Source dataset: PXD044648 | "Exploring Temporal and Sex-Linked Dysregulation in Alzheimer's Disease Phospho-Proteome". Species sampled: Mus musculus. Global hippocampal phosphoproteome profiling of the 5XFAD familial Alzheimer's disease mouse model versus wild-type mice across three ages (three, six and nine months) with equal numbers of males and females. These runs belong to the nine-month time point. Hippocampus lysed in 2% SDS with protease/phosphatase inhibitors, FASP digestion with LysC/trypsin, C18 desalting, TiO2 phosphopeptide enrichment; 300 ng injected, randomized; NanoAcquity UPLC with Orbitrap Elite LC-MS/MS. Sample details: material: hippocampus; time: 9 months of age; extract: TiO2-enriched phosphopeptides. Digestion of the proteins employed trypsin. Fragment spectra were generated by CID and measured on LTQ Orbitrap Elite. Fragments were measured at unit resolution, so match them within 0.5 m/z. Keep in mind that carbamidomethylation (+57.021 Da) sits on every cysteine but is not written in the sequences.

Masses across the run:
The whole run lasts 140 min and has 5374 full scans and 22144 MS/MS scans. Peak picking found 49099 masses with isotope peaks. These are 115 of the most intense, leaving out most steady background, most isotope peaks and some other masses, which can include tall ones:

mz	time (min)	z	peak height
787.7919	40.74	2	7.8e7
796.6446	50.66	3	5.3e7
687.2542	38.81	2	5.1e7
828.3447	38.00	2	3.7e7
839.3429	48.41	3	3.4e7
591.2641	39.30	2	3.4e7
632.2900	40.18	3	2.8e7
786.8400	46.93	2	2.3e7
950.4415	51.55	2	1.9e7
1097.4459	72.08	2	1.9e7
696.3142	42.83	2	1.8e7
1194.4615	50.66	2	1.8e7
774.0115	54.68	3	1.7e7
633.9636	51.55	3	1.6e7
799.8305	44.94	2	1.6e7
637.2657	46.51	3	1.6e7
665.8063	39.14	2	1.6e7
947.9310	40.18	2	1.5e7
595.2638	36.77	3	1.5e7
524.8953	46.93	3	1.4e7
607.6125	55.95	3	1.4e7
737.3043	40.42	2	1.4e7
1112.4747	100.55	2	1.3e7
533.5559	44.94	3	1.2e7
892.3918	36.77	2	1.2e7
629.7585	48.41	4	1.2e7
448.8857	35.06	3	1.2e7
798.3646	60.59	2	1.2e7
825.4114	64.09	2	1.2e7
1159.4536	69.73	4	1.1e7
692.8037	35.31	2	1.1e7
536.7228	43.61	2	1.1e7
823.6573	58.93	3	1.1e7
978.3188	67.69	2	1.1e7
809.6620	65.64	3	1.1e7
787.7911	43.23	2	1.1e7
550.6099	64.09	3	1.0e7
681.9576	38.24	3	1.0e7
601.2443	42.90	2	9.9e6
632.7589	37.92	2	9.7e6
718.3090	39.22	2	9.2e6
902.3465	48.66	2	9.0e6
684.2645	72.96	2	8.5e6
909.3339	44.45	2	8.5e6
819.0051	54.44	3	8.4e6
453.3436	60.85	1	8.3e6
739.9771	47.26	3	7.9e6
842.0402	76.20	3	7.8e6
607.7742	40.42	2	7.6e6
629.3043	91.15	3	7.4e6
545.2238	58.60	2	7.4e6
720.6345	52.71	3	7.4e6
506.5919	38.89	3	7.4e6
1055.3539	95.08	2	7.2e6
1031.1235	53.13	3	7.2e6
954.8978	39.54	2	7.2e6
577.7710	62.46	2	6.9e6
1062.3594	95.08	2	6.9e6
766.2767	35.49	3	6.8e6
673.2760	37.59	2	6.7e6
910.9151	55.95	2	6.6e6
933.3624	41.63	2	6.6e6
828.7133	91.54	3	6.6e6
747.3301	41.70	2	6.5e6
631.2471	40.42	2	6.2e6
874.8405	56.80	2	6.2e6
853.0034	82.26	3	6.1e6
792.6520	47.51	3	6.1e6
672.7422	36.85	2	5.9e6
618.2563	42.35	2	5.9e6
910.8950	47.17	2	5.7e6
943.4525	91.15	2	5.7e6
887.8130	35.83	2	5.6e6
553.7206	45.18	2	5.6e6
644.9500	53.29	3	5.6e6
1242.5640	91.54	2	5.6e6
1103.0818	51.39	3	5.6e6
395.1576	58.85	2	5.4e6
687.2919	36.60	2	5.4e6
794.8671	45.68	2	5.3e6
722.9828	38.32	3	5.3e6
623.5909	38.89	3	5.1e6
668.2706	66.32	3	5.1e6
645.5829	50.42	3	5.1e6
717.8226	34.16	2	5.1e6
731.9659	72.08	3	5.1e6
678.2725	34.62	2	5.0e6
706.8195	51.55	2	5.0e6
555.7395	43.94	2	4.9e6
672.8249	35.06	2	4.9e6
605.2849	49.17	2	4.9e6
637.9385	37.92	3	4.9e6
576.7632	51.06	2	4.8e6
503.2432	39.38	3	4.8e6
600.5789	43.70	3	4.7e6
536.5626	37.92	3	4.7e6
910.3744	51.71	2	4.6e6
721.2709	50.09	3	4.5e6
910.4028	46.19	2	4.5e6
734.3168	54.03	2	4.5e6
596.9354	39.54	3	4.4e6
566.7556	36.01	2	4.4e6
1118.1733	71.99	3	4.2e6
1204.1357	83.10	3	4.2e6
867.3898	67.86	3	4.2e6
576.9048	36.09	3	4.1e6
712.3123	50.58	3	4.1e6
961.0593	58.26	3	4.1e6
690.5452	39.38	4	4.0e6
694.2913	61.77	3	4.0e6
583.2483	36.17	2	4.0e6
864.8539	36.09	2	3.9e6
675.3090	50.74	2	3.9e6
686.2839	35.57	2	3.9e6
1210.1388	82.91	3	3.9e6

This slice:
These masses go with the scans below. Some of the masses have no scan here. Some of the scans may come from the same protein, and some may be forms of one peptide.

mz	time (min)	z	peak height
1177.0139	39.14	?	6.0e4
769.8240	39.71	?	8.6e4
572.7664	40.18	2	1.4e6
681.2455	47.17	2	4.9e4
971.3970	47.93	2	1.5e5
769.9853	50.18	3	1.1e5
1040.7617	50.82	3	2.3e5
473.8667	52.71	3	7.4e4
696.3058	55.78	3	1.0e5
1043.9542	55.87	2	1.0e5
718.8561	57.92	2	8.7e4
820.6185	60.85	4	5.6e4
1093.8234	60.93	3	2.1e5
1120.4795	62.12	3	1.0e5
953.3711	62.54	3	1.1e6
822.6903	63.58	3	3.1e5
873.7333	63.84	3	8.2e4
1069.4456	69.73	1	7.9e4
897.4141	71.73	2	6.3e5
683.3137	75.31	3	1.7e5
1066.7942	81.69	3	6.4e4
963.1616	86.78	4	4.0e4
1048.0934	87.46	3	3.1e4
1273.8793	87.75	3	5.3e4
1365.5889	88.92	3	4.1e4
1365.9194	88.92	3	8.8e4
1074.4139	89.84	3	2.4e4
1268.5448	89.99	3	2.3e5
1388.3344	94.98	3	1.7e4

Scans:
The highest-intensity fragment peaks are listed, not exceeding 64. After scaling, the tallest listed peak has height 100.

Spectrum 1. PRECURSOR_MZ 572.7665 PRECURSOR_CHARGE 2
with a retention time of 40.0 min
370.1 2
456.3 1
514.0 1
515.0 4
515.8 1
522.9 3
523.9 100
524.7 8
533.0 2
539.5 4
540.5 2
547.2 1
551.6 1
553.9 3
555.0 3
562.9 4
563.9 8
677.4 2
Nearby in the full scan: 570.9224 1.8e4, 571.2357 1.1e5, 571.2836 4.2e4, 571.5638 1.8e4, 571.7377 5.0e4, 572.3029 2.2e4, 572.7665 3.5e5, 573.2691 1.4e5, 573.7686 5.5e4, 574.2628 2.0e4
Matches:
1. RSGS[Phospho]FQGAVR, probability 35%
2. RS[Phospho]GSFQGAVR, probability 25%
Ions assigned, assuming the first:
b4-98 370.1
precursor-98^2 523.9
precursor-18^2 563.9

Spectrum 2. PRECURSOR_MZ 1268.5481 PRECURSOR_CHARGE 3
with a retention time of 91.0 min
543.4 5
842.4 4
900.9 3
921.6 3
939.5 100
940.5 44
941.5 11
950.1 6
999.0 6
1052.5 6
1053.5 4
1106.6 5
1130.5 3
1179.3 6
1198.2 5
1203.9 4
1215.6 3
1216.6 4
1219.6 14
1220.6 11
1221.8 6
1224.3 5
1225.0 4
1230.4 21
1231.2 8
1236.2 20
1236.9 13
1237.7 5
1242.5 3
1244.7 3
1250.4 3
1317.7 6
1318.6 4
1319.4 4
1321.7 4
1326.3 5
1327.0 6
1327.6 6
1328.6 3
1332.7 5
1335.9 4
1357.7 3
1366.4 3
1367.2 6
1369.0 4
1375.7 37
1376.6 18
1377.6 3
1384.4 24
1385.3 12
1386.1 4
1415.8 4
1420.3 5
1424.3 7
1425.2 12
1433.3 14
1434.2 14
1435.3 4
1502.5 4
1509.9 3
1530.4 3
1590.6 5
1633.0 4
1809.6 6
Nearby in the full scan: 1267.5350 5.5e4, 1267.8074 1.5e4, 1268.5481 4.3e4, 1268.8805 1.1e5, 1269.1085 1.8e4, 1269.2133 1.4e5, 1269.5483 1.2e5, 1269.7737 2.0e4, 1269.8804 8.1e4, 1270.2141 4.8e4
Matches:
1. GHDLSPLASDILTNTS[Phospho]GS[Phospho]MDEGDDYLPPTTPAVEK, probability 25%
2. GHDLSPLASDILTNT[Phospho]SGS[Phospho]MDEGDDYLPPTTPAVEK, probability 15%
3. GHDLSPLASDILTNT[Phospho]S[Phospho]GSMDEGDDYLPPTTPAVEK, probability 10%
4. GHDLS[Phospho]PLASDILTNTSGS[Phospho]MDEGDDYLPPTTPAVEK, probability 5%
Ions assigned, assuming the first:
y5 543.4
y8 +PTT 842.4
y9 +P 939.5
y10 +L 1052.5
y11 +Y 1215.6
y22^2 1242.5
b11 1106.6
b12 +L 1219.6
b26^2 1433.3
y9-18 921.6
b25-98^2 1327.6
b26-98^2 1384.4
precursor-98^3 1236.2
y9 isotope 940.5
y10 isotope 1053.5
b12 isotope 1220.6

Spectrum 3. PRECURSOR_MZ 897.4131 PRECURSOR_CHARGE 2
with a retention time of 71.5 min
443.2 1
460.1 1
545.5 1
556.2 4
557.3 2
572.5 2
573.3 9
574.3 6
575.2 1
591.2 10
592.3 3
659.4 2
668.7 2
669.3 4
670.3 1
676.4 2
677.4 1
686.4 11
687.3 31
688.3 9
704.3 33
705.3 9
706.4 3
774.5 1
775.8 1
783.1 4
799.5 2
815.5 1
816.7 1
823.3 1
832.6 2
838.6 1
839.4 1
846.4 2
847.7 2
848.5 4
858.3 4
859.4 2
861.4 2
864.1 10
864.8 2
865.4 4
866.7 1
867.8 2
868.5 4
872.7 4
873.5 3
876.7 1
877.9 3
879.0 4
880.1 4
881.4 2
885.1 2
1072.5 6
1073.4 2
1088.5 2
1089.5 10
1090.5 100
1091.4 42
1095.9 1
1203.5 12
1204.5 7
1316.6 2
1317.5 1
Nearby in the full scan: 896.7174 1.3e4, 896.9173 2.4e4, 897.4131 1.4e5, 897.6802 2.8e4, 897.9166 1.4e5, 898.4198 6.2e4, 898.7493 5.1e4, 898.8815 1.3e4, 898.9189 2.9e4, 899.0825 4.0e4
Matches:
1. QT[Phospho]CLKT[Phospho]VVLLTDDK, probability 40%
Ions assigned:
y5 591.2
y6 +L 704.3
b8 1090.5
b9 +L 1203.5
y5-18 573.3
y6-18 686.4
y6-17 687.3
b8-18 1072.5
a6 864.1
y5 isotope 592.3
y6-17 isotope 688.3
y6 isotope 705.3
b8 isotope 1091.4
b9 isotope 1204.5

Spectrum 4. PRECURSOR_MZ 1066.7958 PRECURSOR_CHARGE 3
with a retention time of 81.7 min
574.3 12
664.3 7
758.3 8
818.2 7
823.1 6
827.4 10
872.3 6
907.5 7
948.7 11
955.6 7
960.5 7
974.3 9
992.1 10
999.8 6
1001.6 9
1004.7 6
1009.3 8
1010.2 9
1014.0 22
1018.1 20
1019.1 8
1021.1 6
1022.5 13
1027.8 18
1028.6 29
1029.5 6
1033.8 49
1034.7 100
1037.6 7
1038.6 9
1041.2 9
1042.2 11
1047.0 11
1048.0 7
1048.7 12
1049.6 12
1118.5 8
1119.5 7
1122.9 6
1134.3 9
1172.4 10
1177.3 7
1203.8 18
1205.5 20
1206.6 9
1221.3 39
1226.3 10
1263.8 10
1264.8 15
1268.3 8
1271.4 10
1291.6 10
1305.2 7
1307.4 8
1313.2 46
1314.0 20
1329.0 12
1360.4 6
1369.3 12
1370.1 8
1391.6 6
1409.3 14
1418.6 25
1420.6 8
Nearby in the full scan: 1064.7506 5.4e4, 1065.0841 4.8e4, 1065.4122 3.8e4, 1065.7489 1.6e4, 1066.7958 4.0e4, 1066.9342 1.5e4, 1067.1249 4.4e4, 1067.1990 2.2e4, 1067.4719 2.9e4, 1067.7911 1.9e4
Matches:
1. YTVPLPSPVQDSENLS[Phospho]GESGSFYEGTDDK, probability 55%
2. YTVPLPSPVQDS[Phospho]ENLSGESGSFYEGTDDK, probability 40%
3. YTVPLPS[Phospho]PVQDSENLSGESGSFYEGTDDK, probability 5%
Ions assigned, assuming the first:
y6 664.3
y7 +Y 827.4
y8 +F 974.3
y10 +GS 1118.5
y11 +S 1205.5
y13 +GE 1391.6
y18^2 1001.6
y20^2 +QD 1122.9
y22^2 +PV 1221.3
y23^2 +S 1264.8
y24^2 +P 1313.2
b5 574.3
b7 +PS 758.3
b19^2 1041.2
b23^2 1268.3
b18-98^2 948.7
b19-98^2 992.1
y21^2 or y22-98^2 1172.4
y26-98^2 or y25^2 1369.3
precursor-98^3 1033.8
y10 isotope 1119.5
y11 isotope 1206.6

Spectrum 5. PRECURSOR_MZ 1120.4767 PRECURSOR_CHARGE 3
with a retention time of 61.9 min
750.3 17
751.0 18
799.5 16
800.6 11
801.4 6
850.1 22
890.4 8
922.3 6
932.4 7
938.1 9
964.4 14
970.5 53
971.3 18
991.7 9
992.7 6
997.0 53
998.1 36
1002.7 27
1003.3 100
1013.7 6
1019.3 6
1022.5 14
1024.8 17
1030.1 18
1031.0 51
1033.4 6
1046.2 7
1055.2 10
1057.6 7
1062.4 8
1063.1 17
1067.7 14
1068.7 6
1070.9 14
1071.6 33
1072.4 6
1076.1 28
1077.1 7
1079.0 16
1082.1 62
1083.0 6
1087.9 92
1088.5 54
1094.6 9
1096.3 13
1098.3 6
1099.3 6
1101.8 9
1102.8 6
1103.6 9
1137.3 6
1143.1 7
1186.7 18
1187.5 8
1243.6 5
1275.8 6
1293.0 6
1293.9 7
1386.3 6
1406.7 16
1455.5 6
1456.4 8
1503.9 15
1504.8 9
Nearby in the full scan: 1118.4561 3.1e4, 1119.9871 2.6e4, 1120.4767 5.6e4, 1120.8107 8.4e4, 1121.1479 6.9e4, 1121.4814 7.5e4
Matches:
1. GDT[Phospho]PPPETITDTNLETPSDTERQDQS[Phospho]VQK, probability 40%
2. GDT[Phospho]PPPETITDTNLETPS[Phospho]DTERQDQSVQK, probability 35%
3. GDT[Phospho]PPPETITDTNLETPSDT[Phospho]ERQDQSVQK, probability 10%
Ions assigned, assuming the first:
y13^2 799.5
y14^2 +T 850.1
y20^2 1186.7
y22^2 +TI 1293.9
y24^2 +PE 1406.7
y26^2 +PP 1503.9
y26^3 1003.3
y28^3 +DT[Phospho] 1101.8
b20^2 1082.1
b9-98 890.4
b19-18^2 1022.5
precursor-98^3 1087.9

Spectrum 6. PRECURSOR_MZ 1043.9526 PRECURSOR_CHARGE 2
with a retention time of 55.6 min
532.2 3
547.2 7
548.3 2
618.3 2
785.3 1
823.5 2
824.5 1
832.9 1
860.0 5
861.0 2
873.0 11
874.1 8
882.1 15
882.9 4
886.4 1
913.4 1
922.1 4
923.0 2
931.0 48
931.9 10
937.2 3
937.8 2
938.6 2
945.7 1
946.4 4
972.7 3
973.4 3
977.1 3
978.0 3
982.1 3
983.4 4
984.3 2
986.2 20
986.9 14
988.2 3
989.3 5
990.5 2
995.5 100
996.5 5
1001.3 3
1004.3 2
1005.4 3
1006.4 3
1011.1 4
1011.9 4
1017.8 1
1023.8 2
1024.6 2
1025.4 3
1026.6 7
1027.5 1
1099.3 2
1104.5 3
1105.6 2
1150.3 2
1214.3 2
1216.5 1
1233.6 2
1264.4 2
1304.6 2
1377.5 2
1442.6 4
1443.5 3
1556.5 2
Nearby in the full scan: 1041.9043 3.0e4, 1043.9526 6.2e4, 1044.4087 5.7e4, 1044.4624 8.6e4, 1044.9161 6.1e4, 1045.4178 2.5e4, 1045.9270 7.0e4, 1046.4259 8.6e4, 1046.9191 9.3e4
Matches:
1. IIPQEELNS[Phospho]PTS[Phospho]APSSEK, probability 85%
2. IIPQEELNS[Phospho]PT[Phospho]SAPSSEK, probability 10%
Ions assigned, assuming the first:
y5 547.2
y9 983.4
y10 +S[Phospho] 1150.3
y11 +N 1264.4
y16^2 931.0
b9 1104.5
b13-98 1442.6
y16-98^2 or y15^2 882.1
y5 isotope 548.3
y9 isotope 984.3
b9 isotope 1105.6
b13-98 isotope 1443.5

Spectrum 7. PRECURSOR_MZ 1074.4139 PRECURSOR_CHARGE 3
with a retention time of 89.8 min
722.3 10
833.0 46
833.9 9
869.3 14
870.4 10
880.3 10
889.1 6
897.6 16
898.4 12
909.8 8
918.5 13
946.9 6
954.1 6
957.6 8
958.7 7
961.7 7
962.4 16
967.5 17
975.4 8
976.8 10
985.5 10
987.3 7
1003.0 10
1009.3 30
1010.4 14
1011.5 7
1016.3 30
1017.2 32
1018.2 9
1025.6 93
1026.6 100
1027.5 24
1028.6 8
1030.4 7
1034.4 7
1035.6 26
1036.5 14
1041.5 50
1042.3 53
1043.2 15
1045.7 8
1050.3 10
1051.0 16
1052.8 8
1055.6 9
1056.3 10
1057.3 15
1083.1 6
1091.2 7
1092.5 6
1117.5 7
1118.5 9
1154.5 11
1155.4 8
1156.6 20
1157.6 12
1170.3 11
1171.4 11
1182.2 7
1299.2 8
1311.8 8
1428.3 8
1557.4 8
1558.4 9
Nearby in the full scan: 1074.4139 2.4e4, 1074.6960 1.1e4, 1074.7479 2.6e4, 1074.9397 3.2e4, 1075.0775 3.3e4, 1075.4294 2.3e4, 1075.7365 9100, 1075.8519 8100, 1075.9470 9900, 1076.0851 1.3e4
Matches:
1. TS[Phospho]ESS[Phospho]EEFLEEEPEQGVIDFEDESGDK, probability 20%
2. TSES[Phospho]S[Phospho]EEFLEEEPEQGVIDFEDESGDK, probability 20%
3. TS[Phospho]ES[Phospho]SEEFLEEEPEQGVIDFEDESGDK, probability 20%
4. T[Phospho]SESS[Phospho]EEFLEEEPEQGVIDFEDESGDK, probability 10%
Ions assigned, assuming the first:
y9 1041.5
y10 +I 1154.5
y15^2 833.0
y16^2 +E 897.6
y18^2 +EE 1026.6
y19^2 +L 1083.1
y20^2 +F 1156.6
b8 1057.3
b9 +L 1170.3
b10 +E 1299.2
b12 +EE 1557.4
b17^2 1034.4
b18^2 +I 1091.2
b17-18^2 1025.6
y10 isotope 1155.4
b12 isotope 1558.4

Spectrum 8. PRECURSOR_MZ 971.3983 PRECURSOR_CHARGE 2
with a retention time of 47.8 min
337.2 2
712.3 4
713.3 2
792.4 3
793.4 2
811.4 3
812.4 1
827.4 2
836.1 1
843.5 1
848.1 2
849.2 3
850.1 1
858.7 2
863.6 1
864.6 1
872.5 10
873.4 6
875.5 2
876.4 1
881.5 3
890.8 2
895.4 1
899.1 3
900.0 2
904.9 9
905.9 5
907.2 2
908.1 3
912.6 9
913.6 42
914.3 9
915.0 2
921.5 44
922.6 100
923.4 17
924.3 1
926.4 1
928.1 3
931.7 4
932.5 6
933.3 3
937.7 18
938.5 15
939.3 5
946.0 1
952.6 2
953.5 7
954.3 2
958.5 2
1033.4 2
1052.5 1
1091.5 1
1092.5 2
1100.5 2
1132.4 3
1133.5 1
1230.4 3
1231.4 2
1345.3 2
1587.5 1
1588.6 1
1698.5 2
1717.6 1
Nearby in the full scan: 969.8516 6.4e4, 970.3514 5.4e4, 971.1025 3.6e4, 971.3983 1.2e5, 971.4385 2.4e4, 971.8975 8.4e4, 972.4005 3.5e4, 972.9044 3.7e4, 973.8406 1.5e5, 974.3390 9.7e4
Matches: no peptide assigned

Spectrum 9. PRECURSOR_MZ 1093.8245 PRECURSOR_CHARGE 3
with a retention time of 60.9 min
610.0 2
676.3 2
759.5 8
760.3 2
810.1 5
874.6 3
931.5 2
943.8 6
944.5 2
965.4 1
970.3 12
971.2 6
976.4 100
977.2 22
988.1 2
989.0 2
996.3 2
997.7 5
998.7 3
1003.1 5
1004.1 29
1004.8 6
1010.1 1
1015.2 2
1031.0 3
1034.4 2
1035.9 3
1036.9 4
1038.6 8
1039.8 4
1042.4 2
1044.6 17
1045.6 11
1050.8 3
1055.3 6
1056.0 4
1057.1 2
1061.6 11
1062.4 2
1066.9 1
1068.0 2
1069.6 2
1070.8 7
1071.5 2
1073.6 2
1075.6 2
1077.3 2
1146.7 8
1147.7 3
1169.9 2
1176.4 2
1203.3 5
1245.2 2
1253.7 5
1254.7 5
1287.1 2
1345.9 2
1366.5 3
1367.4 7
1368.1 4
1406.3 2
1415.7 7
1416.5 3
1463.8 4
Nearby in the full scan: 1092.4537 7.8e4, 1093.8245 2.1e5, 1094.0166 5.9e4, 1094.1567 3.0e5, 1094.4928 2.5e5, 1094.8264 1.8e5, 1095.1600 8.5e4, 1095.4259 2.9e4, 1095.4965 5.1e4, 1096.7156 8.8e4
Matches:
1. GDT[Phospho]PPPETITDTNLETPSDTERQDQSVQK, probability 90%
Ions assigned:
y10^2 610.0
y13^2 +PSD 759.5
y14^2 +T 810.1
y15^2 +E 874.6
y17^2 +NL 988.1
y18^2 +T 1038.6
y21^2 +ITD 1203.3
y22^2 +T 1253.7
y26^2 1463.8
y26^3 976.4
y27-98^3 1004.1
b10-18 1071.5
b9-18 or y26-18^3 970.3
y20^2 or b21^2 1146.7

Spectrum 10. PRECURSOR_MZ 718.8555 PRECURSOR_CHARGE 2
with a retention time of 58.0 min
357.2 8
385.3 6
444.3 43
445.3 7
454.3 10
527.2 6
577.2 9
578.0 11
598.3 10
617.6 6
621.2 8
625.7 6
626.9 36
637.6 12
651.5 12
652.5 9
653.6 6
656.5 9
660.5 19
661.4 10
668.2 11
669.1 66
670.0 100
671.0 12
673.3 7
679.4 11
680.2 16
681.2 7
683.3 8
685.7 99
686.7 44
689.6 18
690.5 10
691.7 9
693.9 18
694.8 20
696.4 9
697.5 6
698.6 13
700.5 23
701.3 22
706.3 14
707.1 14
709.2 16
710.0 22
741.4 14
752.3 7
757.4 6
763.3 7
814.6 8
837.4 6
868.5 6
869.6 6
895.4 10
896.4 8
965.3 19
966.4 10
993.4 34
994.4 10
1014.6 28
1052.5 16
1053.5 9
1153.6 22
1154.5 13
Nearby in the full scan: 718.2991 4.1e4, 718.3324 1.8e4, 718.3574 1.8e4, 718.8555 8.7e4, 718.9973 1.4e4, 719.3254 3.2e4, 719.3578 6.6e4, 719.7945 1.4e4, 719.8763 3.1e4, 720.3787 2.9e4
Matches:
1. ALVTSGS[Phospho]PAESPLK, probability 70%
2. ALVTS[Phospho]GSPAESPLK, probability 30%
Ions assigned, assuming the first:
y3 +PLK 357.2
y4 +S 444.3
y7 +PAE 741.4
y9 +GS[Phospho] 965.3
y10 +S 1052.5
y11 +T 1153.6
y11^2 577.2
y12^2 +V 626.9
y13^2 +L 683.3
b4 385.3
b7 +SGS[Phospho] 696.4
b10 +PAE 993.4
b5-18 454.3
b7-98 598.3
b10-98 895.4
precursor-98^2 670.0
precursor-18^2 710.0
y4 isotope 445.3
y9 isotope 966.4
b10 isotope 994.4
y10 isotope 1053.5
y11 isotope 1154.5

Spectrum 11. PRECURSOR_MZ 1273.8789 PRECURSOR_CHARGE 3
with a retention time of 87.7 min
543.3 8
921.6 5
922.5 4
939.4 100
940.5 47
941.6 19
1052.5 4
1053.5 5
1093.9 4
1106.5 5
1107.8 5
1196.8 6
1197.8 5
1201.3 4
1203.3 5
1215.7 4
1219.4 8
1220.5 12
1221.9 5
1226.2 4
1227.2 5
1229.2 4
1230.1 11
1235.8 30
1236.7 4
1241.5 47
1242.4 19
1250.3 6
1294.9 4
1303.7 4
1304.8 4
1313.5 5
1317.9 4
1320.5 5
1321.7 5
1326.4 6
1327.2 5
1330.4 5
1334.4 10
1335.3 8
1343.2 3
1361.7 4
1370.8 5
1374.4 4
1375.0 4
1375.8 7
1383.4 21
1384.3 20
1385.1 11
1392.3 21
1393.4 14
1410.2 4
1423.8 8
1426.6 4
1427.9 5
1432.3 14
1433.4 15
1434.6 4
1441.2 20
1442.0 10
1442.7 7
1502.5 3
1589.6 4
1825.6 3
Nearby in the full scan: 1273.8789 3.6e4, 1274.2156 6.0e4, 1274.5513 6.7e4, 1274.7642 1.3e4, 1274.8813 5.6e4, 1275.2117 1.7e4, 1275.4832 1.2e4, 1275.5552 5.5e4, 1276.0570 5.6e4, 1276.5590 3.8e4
Matches:
1. GHDLSPLASDILTNTS[Phospho]GS[Phospho]M[Oxidation]DEGDDYLPPTTPAVEK, probability 55%
2. GHDLSPLASDILTNT[Phospho]S[Phospho]GSM[Oxidation]DEGDDYLPPTTPAVEK, probability 10%
3. GHDLSPLASDILTNT[Phospho]SGS[Phospho]M[Oxidation]DEGDDYLPPTTPAVEK, probability 10%
Ions assigned, assuming the first:
y5 543.3
y9 939.4
y10 +L 1052.5
y11 +Y 1215.7
y12 +D 1330.4
b11 1106.5
b12 +L 1219.4
b13 +T 1320.5
b26^2 1441.2
y9-18 921.6
y12-17 1313.5
y20-98^2 1093.9
b26-98^2 1392.3
precursor-98^3 1241.5
y9 isotope 940.5

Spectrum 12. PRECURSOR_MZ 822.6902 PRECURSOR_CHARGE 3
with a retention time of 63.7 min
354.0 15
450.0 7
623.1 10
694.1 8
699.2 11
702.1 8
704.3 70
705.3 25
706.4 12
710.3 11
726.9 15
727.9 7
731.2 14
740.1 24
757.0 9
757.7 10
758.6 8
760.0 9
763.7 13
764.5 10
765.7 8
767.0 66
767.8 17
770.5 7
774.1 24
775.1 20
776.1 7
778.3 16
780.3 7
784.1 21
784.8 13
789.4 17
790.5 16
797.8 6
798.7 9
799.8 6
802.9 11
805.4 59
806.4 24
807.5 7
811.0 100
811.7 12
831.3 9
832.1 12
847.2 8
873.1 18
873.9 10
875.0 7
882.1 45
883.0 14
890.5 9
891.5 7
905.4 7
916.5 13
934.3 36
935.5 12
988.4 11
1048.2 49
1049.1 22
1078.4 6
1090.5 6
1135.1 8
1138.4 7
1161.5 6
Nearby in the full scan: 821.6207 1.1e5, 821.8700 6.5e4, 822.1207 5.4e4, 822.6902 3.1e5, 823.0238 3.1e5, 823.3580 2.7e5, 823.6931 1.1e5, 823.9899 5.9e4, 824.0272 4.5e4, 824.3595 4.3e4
Matches:
1. GDT[Phospho]PPPETITDTNLETPSDTER, probability 70%
2. GDTPPPET[Phospho]ITDTNLETPSDTER, probability 10%
3. GDTPPPETIT[Phospho]DTNLETPSDTER, probability 5%
Ions assigned, assuming the first:
y6 704.3
y7 +T 805.4
y8 +E 934.3
y10 +NL 1161.5
y13^2 +TDT 740.1
y15^2 +TI 847.2
b3 +GDT[Phospho] 354.0
b7 774.1
b9 +TI 988.4
b13^2 710.3
b14^2 +L 767.0
b15^2 +E 831.3
b16^2 +T 882.1
b5-98 450.0
b9-98 890.5
b16-18^2 873.1
y6 isotope 705.3
y7 isotope 806.4

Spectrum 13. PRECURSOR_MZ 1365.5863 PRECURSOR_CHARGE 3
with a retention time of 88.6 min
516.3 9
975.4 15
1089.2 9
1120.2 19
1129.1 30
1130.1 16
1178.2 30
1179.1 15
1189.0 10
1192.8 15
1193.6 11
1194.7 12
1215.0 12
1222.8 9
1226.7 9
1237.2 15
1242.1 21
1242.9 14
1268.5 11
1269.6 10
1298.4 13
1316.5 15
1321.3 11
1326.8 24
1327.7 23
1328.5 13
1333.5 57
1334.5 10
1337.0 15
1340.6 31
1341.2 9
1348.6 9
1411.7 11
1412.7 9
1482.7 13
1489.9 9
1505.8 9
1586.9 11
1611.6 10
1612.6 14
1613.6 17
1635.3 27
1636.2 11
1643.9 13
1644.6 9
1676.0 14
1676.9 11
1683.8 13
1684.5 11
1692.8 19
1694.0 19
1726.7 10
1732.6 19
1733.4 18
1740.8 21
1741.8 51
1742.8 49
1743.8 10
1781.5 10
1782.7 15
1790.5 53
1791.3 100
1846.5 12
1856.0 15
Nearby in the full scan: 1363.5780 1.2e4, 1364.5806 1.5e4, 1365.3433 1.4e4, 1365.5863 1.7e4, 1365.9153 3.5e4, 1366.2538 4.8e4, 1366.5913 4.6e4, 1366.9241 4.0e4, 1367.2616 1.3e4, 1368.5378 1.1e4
Matches:
1. DSALEPVNGEVMDAALKPSLTTEDEDS[Phospho]TS[Phospho]EGLEEDLK, probability 45%
2. DSALEPVNGEVMDAALKPSLTTEDEDST[Phospho]S[Phospho]EGLEEDLK, probability 20%
3. DSALEPVNGEVMDAALKPSLTTEDEDS[Phospho]T[Phospho]SEGLEEDLK, probability 15%
Ions assigned, assuming the first:
y13 1611.6
y14 +D 1726.7
y20^2 1178.2
y21^2 +K 1242.1
y29^2 1635.3
y31^2 +VN 1741.8
y32^2 +P 1790.5
y33^3 +E 1237.2
b5 516.3
b16 1612.6
b17 +K 1740.8
b13-17 1340.6
b28-18^2 1489.9
y12 or b15-17 1482.7

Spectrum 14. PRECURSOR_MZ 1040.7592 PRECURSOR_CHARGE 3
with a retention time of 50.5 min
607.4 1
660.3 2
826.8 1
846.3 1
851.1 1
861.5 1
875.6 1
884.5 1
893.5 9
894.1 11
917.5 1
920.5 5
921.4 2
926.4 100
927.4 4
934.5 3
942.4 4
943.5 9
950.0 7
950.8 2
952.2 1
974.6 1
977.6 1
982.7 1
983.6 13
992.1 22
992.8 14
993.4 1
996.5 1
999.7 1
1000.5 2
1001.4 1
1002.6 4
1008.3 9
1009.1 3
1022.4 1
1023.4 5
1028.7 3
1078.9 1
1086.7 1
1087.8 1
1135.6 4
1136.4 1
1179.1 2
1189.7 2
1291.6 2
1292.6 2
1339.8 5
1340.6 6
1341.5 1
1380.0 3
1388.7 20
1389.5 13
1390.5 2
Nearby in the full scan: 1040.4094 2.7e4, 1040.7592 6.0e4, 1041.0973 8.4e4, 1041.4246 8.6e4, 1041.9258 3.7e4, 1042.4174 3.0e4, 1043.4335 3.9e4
Matches:
1. DGTAPPPQSPSSPGSGQDEDWSDEES[Phospho]PRK, probability 65%
2. DGTAPPPQSPSSPGSGQDEDWS[Phospho]DEESPRK, probability 15%
3. DGTAPPPQSPSSPGS[Phospho]GQDEDWSDEESPRK, probability 5%
Ions assigned, assuming the first:
y20^2 1135.6
y24^3 894.1
y25^2 +P 1388.7
y25^3 926.4
y26^3 +A 950.0
y27^3 +T 983.6
y28^3 +G 1002.6
y16-18^2 942.4
y25-98^2 1339.8
precursor-98^3 1008.3

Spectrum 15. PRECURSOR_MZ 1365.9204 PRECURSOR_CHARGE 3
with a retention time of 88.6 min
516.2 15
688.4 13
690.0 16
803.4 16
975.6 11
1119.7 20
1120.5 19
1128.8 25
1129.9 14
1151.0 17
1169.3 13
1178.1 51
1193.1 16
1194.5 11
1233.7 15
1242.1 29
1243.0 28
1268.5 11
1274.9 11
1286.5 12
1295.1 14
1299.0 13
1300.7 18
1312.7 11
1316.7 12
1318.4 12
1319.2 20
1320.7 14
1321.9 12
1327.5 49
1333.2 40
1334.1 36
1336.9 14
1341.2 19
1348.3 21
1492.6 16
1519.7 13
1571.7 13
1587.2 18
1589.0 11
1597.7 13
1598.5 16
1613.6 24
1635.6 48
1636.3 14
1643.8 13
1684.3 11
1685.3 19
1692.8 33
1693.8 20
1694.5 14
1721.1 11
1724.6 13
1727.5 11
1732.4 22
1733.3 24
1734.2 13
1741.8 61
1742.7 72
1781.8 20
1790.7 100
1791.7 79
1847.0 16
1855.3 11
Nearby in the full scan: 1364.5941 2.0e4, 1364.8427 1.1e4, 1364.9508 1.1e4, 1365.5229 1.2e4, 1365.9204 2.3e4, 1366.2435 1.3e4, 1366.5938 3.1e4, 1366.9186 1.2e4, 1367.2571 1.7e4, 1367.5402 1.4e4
Matches:
1. DSALEPVN[Deamidated]GEVMDAALKPS[Phospho]LT[Phospho]TEDEDSTSEGLEEDLK, probability 90%
Ions assigned:
y7 803.4
y20^2 1178.1
y21^2 +K 1242.1
y26^2 1492.6
y29^2 +GEV 1635.6
y30^2 +N[Deamidated] 1692.8
y31^2 +V 1742.7
y32^2 +P 1790.7
y32^3 1194.5
y33^2 +E 1855.3
y36^3 +SAL 1327.5
b5 516.2
b16 1613.6
b17 +K 1741.8
b32^2 1732.4
y24-98^2 1320.7
y30-98^2 1643.8
y22^2 or y35^3 1299.0
precursor-98^3 1333.2

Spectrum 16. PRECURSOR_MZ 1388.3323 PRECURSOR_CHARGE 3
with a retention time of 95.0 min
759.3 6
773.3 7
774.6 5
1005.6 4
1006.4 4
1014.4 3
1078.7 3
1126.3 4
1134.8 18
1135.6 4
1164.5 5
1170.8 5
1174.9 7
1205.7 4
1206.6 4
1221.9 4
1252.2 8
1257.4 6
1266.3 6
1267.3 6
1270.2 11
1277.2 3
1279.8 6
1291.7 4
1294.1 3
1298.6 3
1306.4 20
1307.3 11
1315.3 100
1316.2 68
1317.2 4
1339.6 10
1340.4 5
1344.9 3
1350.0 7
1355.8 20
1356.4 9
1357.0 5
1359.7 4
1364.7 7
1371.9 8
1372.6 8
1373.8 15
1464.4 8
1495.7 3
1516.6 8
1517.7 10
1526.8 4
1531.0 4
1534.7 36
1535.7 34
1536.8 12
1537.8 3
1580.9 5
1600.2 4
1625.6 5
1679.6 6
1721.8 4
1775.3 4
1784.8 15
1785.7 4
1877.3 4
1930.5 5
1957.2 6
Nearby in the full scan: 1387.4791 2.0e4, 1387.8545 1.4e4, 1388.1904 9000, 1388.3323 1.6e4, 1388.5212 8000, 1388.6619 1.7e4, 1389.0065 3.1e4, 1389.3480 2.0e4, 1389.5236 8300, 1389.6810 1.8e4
Matches:
1. DQPAALPLAEETANLPPS[Phospho]PPPSPASEQTATVEEDLLTASK, probability 65%
2. DQPAALPLAEETANLPPSPPPS[Phospho]PASEQTATVEEDLLTASK, probability 20%
Ions assigned, assuming the first:
y9 1005.6
y11 +TV 1205.7
y16 1721.8
y22^2 1134.8
y25^2 +PPS[Phospho] 1315.3
y26^2 +L 1371.9
y28^2 +AN 1464.4
y32^2 1679.6
y34^2 +PL 1784.8
b10 1006.4
b15 1534.7
y13-18 1359.7
y25-98^2 1266.3
b15-17 1517.7
b27-98^2 1344.9
y25-18^2 or y25-17^2 1306.4
precursor-98^3 1355.8
y11 isotope 1206.6
b15 isotope 1535.7

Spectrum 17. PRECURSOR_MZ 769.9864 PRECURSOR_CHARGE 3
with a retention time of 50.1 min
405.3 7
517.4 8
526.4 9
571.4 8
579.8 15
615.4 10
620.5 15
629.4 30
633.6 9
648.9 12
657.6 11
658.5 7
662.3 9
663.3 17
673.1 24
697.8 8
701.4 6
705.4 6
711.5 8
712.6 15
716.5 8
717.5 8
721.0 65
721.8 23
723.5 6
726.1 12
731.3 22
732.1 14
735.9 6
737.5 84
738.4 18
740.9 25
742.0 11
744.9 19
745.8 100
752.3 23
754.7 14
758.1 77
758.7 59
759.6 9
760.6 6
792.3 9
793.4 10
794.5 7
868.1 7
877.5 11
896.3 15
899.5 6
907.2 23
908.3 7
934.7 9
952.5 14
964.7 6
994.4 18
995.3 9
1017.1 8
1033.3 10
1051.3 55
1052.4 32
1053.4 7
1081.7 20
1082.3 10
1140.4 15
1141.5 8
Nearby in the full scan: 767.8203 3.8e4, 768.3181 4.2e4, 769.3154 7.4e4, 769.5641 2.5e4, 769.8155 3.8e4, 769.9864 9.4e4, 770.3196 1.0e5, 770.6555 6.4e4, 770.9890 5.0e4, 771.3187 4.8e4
Matches:
1. ESDDKPEIEDVGSDEEEEEK, probability 99%
Ions assigned:
y3 +EEK 405.3
y5 +EE 663.3
y6 +E 792.3
y7 +D 907.2
y8 +S 994.4
y9 +G 1051.3
y9^2 526.4
y11^2 +DV 633.6
y12^2 +E 697.8
y13^2 +I 754.7
b10^2 579.8
b11^2 +V 629.4
b13^2 +GS 701.4
b14^2 +D 758.7
b17^2 +EEE 952.5
b18^2 +E 1017.1
y9-18 1033.3
b8-18 896.3
b12-18^2 648.9
y7 isotope 908.3
y8 isotope 995.3
y9 isotope 1052.4

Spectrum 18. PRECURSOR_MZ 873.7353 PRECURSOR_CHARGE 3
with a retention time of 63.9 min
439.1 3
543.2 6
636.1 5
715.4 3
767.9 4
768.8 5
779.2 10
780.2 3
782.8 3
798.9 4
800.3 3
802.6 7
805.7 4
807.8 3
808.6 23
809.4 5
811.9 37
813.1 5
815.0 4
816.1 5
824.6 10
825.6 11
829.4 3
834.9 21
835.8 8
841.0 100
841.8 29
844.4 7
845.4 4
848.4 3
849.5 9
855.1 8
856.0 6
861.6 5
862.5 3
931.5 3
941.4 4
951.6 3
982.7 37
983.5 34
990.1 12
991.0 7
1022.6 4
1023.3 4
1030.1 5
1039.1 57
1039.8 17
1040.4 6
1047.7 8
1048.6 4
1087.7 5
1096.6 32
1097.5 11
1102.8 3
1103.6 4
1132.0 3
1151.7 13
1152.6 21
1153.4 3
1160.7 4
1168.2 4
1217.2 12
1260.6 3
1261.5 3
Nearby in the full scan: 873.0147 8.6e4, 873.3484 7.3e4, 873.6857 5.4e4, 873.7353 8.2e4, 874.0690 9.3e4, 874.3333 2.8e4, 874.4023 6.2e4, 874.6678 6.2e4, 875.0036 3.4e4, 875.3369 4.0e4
Matches:
1. VSLQDPSALATSKES[Phospho]S[Phospho]KDEEPLK, probability 30%
2. VSLQDPSALATS[Phospho]KESS[Phospho]KDEEPLK, probability 25%
3. VSLQDPSALATS[Phospho]KES[Phospho]SKDEEPLK, probability 20%
Ions assigned, assuming the first:
y12^2 768.8
y14^2 +AT 855.1
y18^2 1039.1
y19^2 +D 1096.6
y20^2 +Q 1160.7
y21^2 +L 1217.2
y21^3 811.9
y22^2 +S 1260.6
b5 543.2
b10 982.7
y17-98^2 941.4
y18-98^2 990.1
y19-98^2 1047.7
y20-18^2 1151.7
y21-98^2 1168.2
y21-98^3 779.2
y22-18^3 834.9
b12-18 1152.6
precursor-98^3 841.0
b12-18 isotope 1153.4

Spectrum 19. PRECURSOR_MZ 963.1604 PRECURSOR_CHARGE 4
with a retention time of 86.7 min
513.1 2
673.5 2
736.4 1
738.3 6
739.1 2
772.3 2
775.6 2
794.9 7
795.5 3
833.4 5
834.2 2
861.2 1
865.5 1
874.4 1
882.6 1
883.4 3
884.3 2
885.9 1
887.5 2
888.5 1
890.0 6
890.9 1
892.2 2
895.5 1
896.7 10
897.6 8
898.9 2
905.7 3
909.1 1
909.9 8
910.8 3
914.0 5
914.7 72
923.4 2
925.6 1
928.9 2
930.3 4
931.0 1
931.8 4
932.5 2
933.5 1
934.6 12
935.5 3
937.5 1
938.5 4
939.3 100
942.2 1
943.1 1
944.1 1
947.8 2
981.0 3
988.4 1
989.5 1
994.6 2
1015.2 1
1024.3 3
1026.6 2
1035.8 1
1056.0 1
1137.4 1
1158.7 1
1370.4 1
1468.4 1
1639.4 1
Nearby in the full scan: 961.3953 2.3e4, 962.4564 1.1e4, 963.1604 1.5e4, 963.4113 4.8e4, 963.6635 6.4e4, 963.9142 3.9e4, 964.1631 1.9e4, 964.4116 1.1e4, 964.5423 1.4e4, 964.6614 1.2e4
Matches:
1. RAEETGMS[Phospho]S[Phospho]EDDGLPRS[Phospho]PPEMSLLHDVGPGTTIK, probability 50%
2. RAEET[Phospho]GMSS[Phospho]EDDGLPRS[Phospho]PPEMSLLHDVGPGTTIK, probability 15%
3. RAEET[Phospho]GMS[Phospho]SEDDGLPRS[Phospho]PPEMSLLHDVGPGTTIK, probability 10%
4. RAEETGMS[Phospho]S[Phospho]EDDGLPRSPPEMS[Phospho]LLHDVGPGTTIK, probability 5%
Ions assigned, assuming the first:
y9 887.5
y17^2 896.7
y20^3 +PRS[Phospho] 738.3
y23^3 +DGL 833.4
y25^3 +ED 914.7
b17-98^2 981.0
b24-98^3 909.9
y9 isotope 888.5

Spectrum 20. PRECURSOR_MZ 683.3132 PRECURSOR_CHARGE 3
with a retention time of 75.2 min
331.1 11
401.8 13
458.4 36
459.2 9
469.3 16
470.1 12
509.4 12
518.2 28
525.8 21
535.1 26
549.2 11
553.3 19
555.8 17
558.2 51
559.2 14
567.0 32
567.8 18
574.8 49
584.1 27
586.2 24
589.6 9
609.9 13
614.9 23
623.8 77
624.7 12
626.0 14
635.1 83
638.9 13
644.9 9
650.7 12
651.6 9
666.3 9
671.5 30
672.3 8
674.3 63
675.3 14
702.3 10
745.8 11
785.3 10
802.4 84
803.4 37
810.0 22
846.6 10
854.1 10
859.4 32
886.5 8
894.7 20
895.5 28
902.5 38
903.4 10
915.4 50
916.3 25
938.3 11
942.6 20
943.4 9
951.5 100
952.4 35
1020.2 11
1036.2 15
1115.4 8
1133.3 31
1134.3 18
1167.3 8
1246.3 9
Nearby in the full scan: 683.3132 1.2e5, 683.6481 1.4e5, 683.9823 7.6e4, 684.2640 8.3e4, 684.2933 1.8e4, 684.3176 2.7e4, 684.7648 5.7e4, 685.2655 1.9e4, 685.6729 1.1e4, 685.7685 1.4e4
Matches:
1. KET[Phospho]S[Phospho]PETSLIQDEVALK, probability 40%
2. KETS[Phospho]PET[Phospho]SLIQDEVALK, probability 25%
3. KETS[Phospho]PETS[Phospho]LIQDEVALK, probability 20%
4. KETSPET[Phospho]S[Phospho]LIQDEVALK, probability 5%
Ions assigned, assuming the first:
y3 +ALK 331.1
y6 +DEV 674.3
y7 +Q 802.4
y7^2 401.8
y8 +I 915.4
y8^2 458.4
y10^2 +SL 558.2
b8 1020.2
b9 +L 1133.3
b9^2 567.0
b10 +I 1246.3
b10^2 623.8
b13^2 +QDE 810.0
b14^2 +V 859.4
b15^2 +A 894.7
b16^2 +L 951.5
y7-17 785.3
b9-98^2 518.2
b10-98^2 574.8
b10-18^2 614.9
b11-98^2 638.9
b16-98^2 902.5
precursor-98^3 650.7
y6 isotope 675.3
y7 isotope 803.4
y8 isotope 916.3
b9 isotope 1134.3

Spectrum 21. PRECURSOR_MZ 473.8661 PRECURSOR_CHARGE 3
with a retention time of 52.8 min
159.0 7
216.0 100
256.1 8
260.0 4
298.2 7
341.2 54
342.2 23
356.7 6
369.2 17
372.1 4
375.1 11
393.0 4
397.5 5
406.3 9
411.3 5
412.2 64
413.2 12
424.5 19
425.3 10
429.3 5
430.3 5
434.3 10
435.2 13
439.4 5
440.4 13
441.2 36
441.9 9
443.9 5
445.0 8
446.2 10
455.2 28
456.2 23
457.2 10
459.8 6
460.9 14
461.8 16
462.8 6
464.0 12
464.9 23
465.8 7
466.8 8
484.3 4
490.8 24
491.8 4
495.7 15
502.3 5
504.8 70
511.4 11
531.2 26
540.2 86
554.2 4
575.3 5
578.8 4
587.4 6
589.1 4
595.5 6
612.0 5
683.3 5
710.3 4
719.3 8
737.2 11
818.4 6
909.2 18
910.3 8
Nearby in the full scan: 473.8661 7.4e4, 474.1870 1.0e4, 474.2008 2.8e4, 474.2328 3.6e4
Matches:
1. DMS[Phospho]PPEGDVAPPK, probability 99%
Ions assigned:
y3 +PPK 341.2
y4 +A 412.2
y5 +V 511.4
y7 +GD 683.3
y11^2 587.4
b6 737.2
b6^2 369.2
b8 +GD 909.2
b9^2 +V 504.8
b10^2 +A 540.2
b8-98^2 406.3
b10-18^2 531.2
b8-18^2 or y9-18^2 446.2
y9^2 or b8^2 455.2
precursor-98^3 441.2
y4 isotope 413.2

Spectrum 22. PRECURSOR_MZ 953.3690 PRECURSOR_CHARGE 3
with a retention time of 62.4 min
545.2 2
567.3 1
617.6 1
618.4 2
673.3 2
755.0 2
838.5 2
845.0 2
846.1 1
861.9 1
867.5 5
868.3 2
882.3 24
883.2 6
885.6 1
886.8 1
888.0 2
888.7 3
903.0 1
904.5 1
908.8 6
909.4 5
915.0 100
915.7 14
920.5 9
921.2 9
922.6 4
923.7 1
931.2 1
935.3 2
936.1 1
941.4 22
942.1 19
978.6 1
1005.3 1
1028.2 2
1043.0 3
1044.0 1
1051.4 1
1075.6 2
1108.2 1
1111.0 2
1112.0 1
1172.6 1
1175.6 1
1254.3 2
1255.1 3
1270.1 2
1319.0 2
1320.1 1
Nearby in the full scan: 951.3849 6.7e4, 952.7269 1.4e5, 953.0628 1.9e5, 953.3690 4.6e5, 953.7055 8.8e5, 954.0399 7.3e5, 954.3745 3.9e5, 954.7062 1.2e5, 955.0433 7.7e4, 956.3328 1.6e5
Matches:
1. EESYES[Phospho]S[Phospho]GEHESLTMESLKPDEGK, probability 20%
2. EESYES[Phospho]SGEHES[Phospho]LTMESLKPDEGK, probability 15%
3. EESYES[Phospho]SGEHESLTMES[Phospho]LKPDEGK, probability 5%
4. EESYESSGEHES[Phospho]LTMES[Phospho]LKPDEGK, probability 5%
Ions assigned, assuming the first:
y5 545.2
y16^2 915.0
y19^2 +S[Phospho]S[Phospho]G 1111.0
y21^3 +YE 838.5
y22^3 +S 867.5
precursor-98^3 921.2

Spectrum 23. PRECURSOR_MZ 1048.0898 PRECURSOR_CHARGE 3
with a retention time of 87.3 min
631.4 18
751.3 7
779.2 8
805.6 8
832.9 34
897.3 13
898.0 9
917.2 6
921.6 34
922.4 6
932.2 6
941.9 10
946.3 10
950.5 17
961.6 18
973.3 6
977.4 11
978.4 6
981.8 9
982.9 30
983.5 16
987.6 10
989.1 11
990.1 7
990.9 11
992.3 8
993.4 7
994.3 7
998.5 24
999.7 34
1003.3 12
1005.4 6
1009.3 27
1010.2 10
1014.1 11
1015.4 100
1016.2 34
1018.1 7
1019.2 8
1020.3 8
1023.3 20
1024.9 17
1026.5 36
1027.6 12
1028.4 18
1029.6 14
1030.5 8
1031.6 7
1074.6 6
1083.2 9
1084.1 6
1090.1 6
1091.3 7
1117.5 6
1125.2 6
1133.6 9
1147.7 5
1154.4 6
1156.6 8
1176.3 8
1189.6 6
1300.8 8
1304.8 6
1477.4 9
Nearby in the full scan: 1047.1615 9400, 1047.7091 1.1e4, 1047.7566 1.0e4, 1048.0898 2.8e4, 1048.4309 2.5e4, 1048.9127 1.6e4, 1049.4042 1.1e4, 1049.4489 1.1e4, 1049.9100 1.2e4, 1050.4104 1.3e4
Matches:
1. TSES[Phospho]SEEFLEEEPEQGVIDFEDESGDK isolated at M+1, probability 25%
2. TS[Phospho]ESSEEFLEEEPEQGVIDFEDESGDK isolated at M+1, probability 25%
3. TSESS[Phospho]EEFLEEEPEQGVIDFEDESGDK isolated at M+1, probability 25%
4. T[Phospho]SESSEEFLEEEPEQGVIDFEDESGDK isolated at M+1, probability 15%
Ions assigned, assuming the first:
y7 779.2
y10 +IDF 1154.4
y15^2 832.9
y16^2 +E 897.3
y18^2 +EE 1026.5
y19^2 +L 1083.2
y20^2 +F 1156.6
b8 977.4
y9-18 1023.3
b12 or y25^2 1477.4
precursor-98^3 1015.4
b8 isotope 978.4

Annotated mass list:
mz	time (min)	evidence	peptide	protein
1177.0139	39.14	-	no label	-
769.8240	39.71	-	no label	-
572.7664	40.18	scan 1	RSGS[Phospho]FQGAVR (only a guess)	Atp2b3, if the peptide is right
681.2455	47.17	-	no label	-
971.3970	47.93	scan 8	no label	-
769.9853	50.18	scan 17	ESDDKPEIEDVGSDEEEEEK	Hsp90aa1
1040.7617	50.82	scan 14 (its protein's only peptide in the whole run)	DGTAPPPQSPSSPGSGQDEDWSDEES[Phospho]PRK (site uncertain)	Pacsin3 (rests on one peptide)
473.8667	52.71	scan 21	DMS[Phospho]PPEGDVAPPK	Cracdl
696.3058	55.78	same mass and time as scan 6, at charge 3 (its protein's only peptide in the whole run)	IIPQEELNS[Phospho]PTS[Phospho]APSSEK (site uncertain)	Magi2 (rests on one peptide)
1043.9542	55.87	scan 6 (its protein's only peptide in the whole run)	IIPQEELNS[Phospho]PTS[Phospho]APSSEK (site uncertain)	Magi2 (rests on one peptide)
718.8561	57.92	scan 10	ALVTSGS[Phospho]PAESPLK (site uncertain)	Cracdl
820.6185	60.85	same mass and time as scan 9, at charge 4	GDT[Phospho]PPPETITDTNLETPSDTERQDQSVQK	Cracdl
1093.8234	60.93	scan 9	GDT[Phospho]PPPETITDTNLETPSDTERQDQSVQK	Cracdl
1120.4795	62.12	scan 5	GDT[Phospho]PPPETITDTNLETPSDTERQDQS[Phospho]VQK (site uncertain)	Cracdl
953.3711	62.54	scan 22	EESYES[Phospho]S[Phospho]GEHESLTMESLKPDEGK (only a guess)	Map2, if the peptide is right
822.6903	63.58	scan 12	GDT[Phospho]PPPETITDTNLETPSDTER (site uncertain)	Cracdl
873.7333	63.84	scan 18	VSLQDPSALATSKES[Phospho]S[Phospho]KDEEPLK (only a guess)	Map2, if the peptide is right
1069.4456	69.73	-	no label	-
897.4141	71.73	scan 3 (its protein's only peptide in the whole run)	QT[Phospho]CLKT[Phospho]VVLLTDDK (only a guess)	Muc2, if the peptide is right (rests on one peptide)
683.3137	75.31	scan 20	KET[Phospho]S[Phospho]PETSLIQDEVALK (site uncertain)	Map2
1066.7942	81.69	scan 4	YTVPLPSPVQDSENLS[Phospho]GESGSFYEGTDDK (site uncertain)	Map2
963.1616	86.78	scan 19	RAEETGMS[Phospho]S[Phospho]EDDGLPRS[Phospho]PPEMSLLHDVGPGTTIK (only a guess)	Cracdl, if the peptide is right
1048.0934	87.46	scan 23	TSES[Phospho]SEEFLEEEPEQGVIDFEDESGDK isolated at M+1 (site uncertain)	Fam169a
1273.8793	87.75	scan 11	GHDLSPLASDILTNTS[Phospho]GS[Phospho]M[Oxidation]DEGDDYLPPTTPAVEK (uncertain)	Map2, if the peptide is right
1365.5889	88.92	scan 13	DSALEPVNGEVMDAALKPSLTTEDEDS[Phospho]TS[Phospho]EGLEEDLK (only a guess)	Fam169a, if the peptide is right
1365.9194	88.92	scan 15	DSALEPVN[Deamidated]GEVMDAALKPS[Phospho]LT[Phospho]TEDEDSTSEGLEEDLK	Fam169a
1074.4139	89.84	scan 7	TS[Phospho]ESS[Phospho]EEFLEEEPEQGVIDFEDESGDK (only a guess)	Fam169a, if the peptide is right
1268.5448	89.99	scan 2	GHDLSPLASDILTNTS[Phospho]GS[Phospho]MDEGDDYLPPTTPAVEK (only a guess)	Map2, if the peptide is right
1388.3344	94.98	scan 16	DQPAALPLAEETANLPPS[Phospho]PPPSPASEQTATVEEDLLTASK (site uncertain)	a variant or close relative of Map2

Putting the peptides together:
- Scans 4, 16 and 20: 3 peptides of Microtubule-associated protein 2 (Map2, P20357) or of its close relatives. Scans 2, 11, 18 and 22 may belong here too.
- Scans 5, 9, 10, 12 and 21: 4 peptides of Capping protein inhibiting regulator of actin like (Cracdl, E9Q3M9). These scans cover residues 505-517, 658-686 and 724-737 of its 1175 residues. Scan 19 may belong here too.
- Scans 15 and 23: 2 peptides of Soluble lamin-associated protein of 75 kDa (Fam169a, Q5XG69). These scans cover residues 373-399 and 419-455 of its 665 residues. Scans 7 and 13 may belong here too.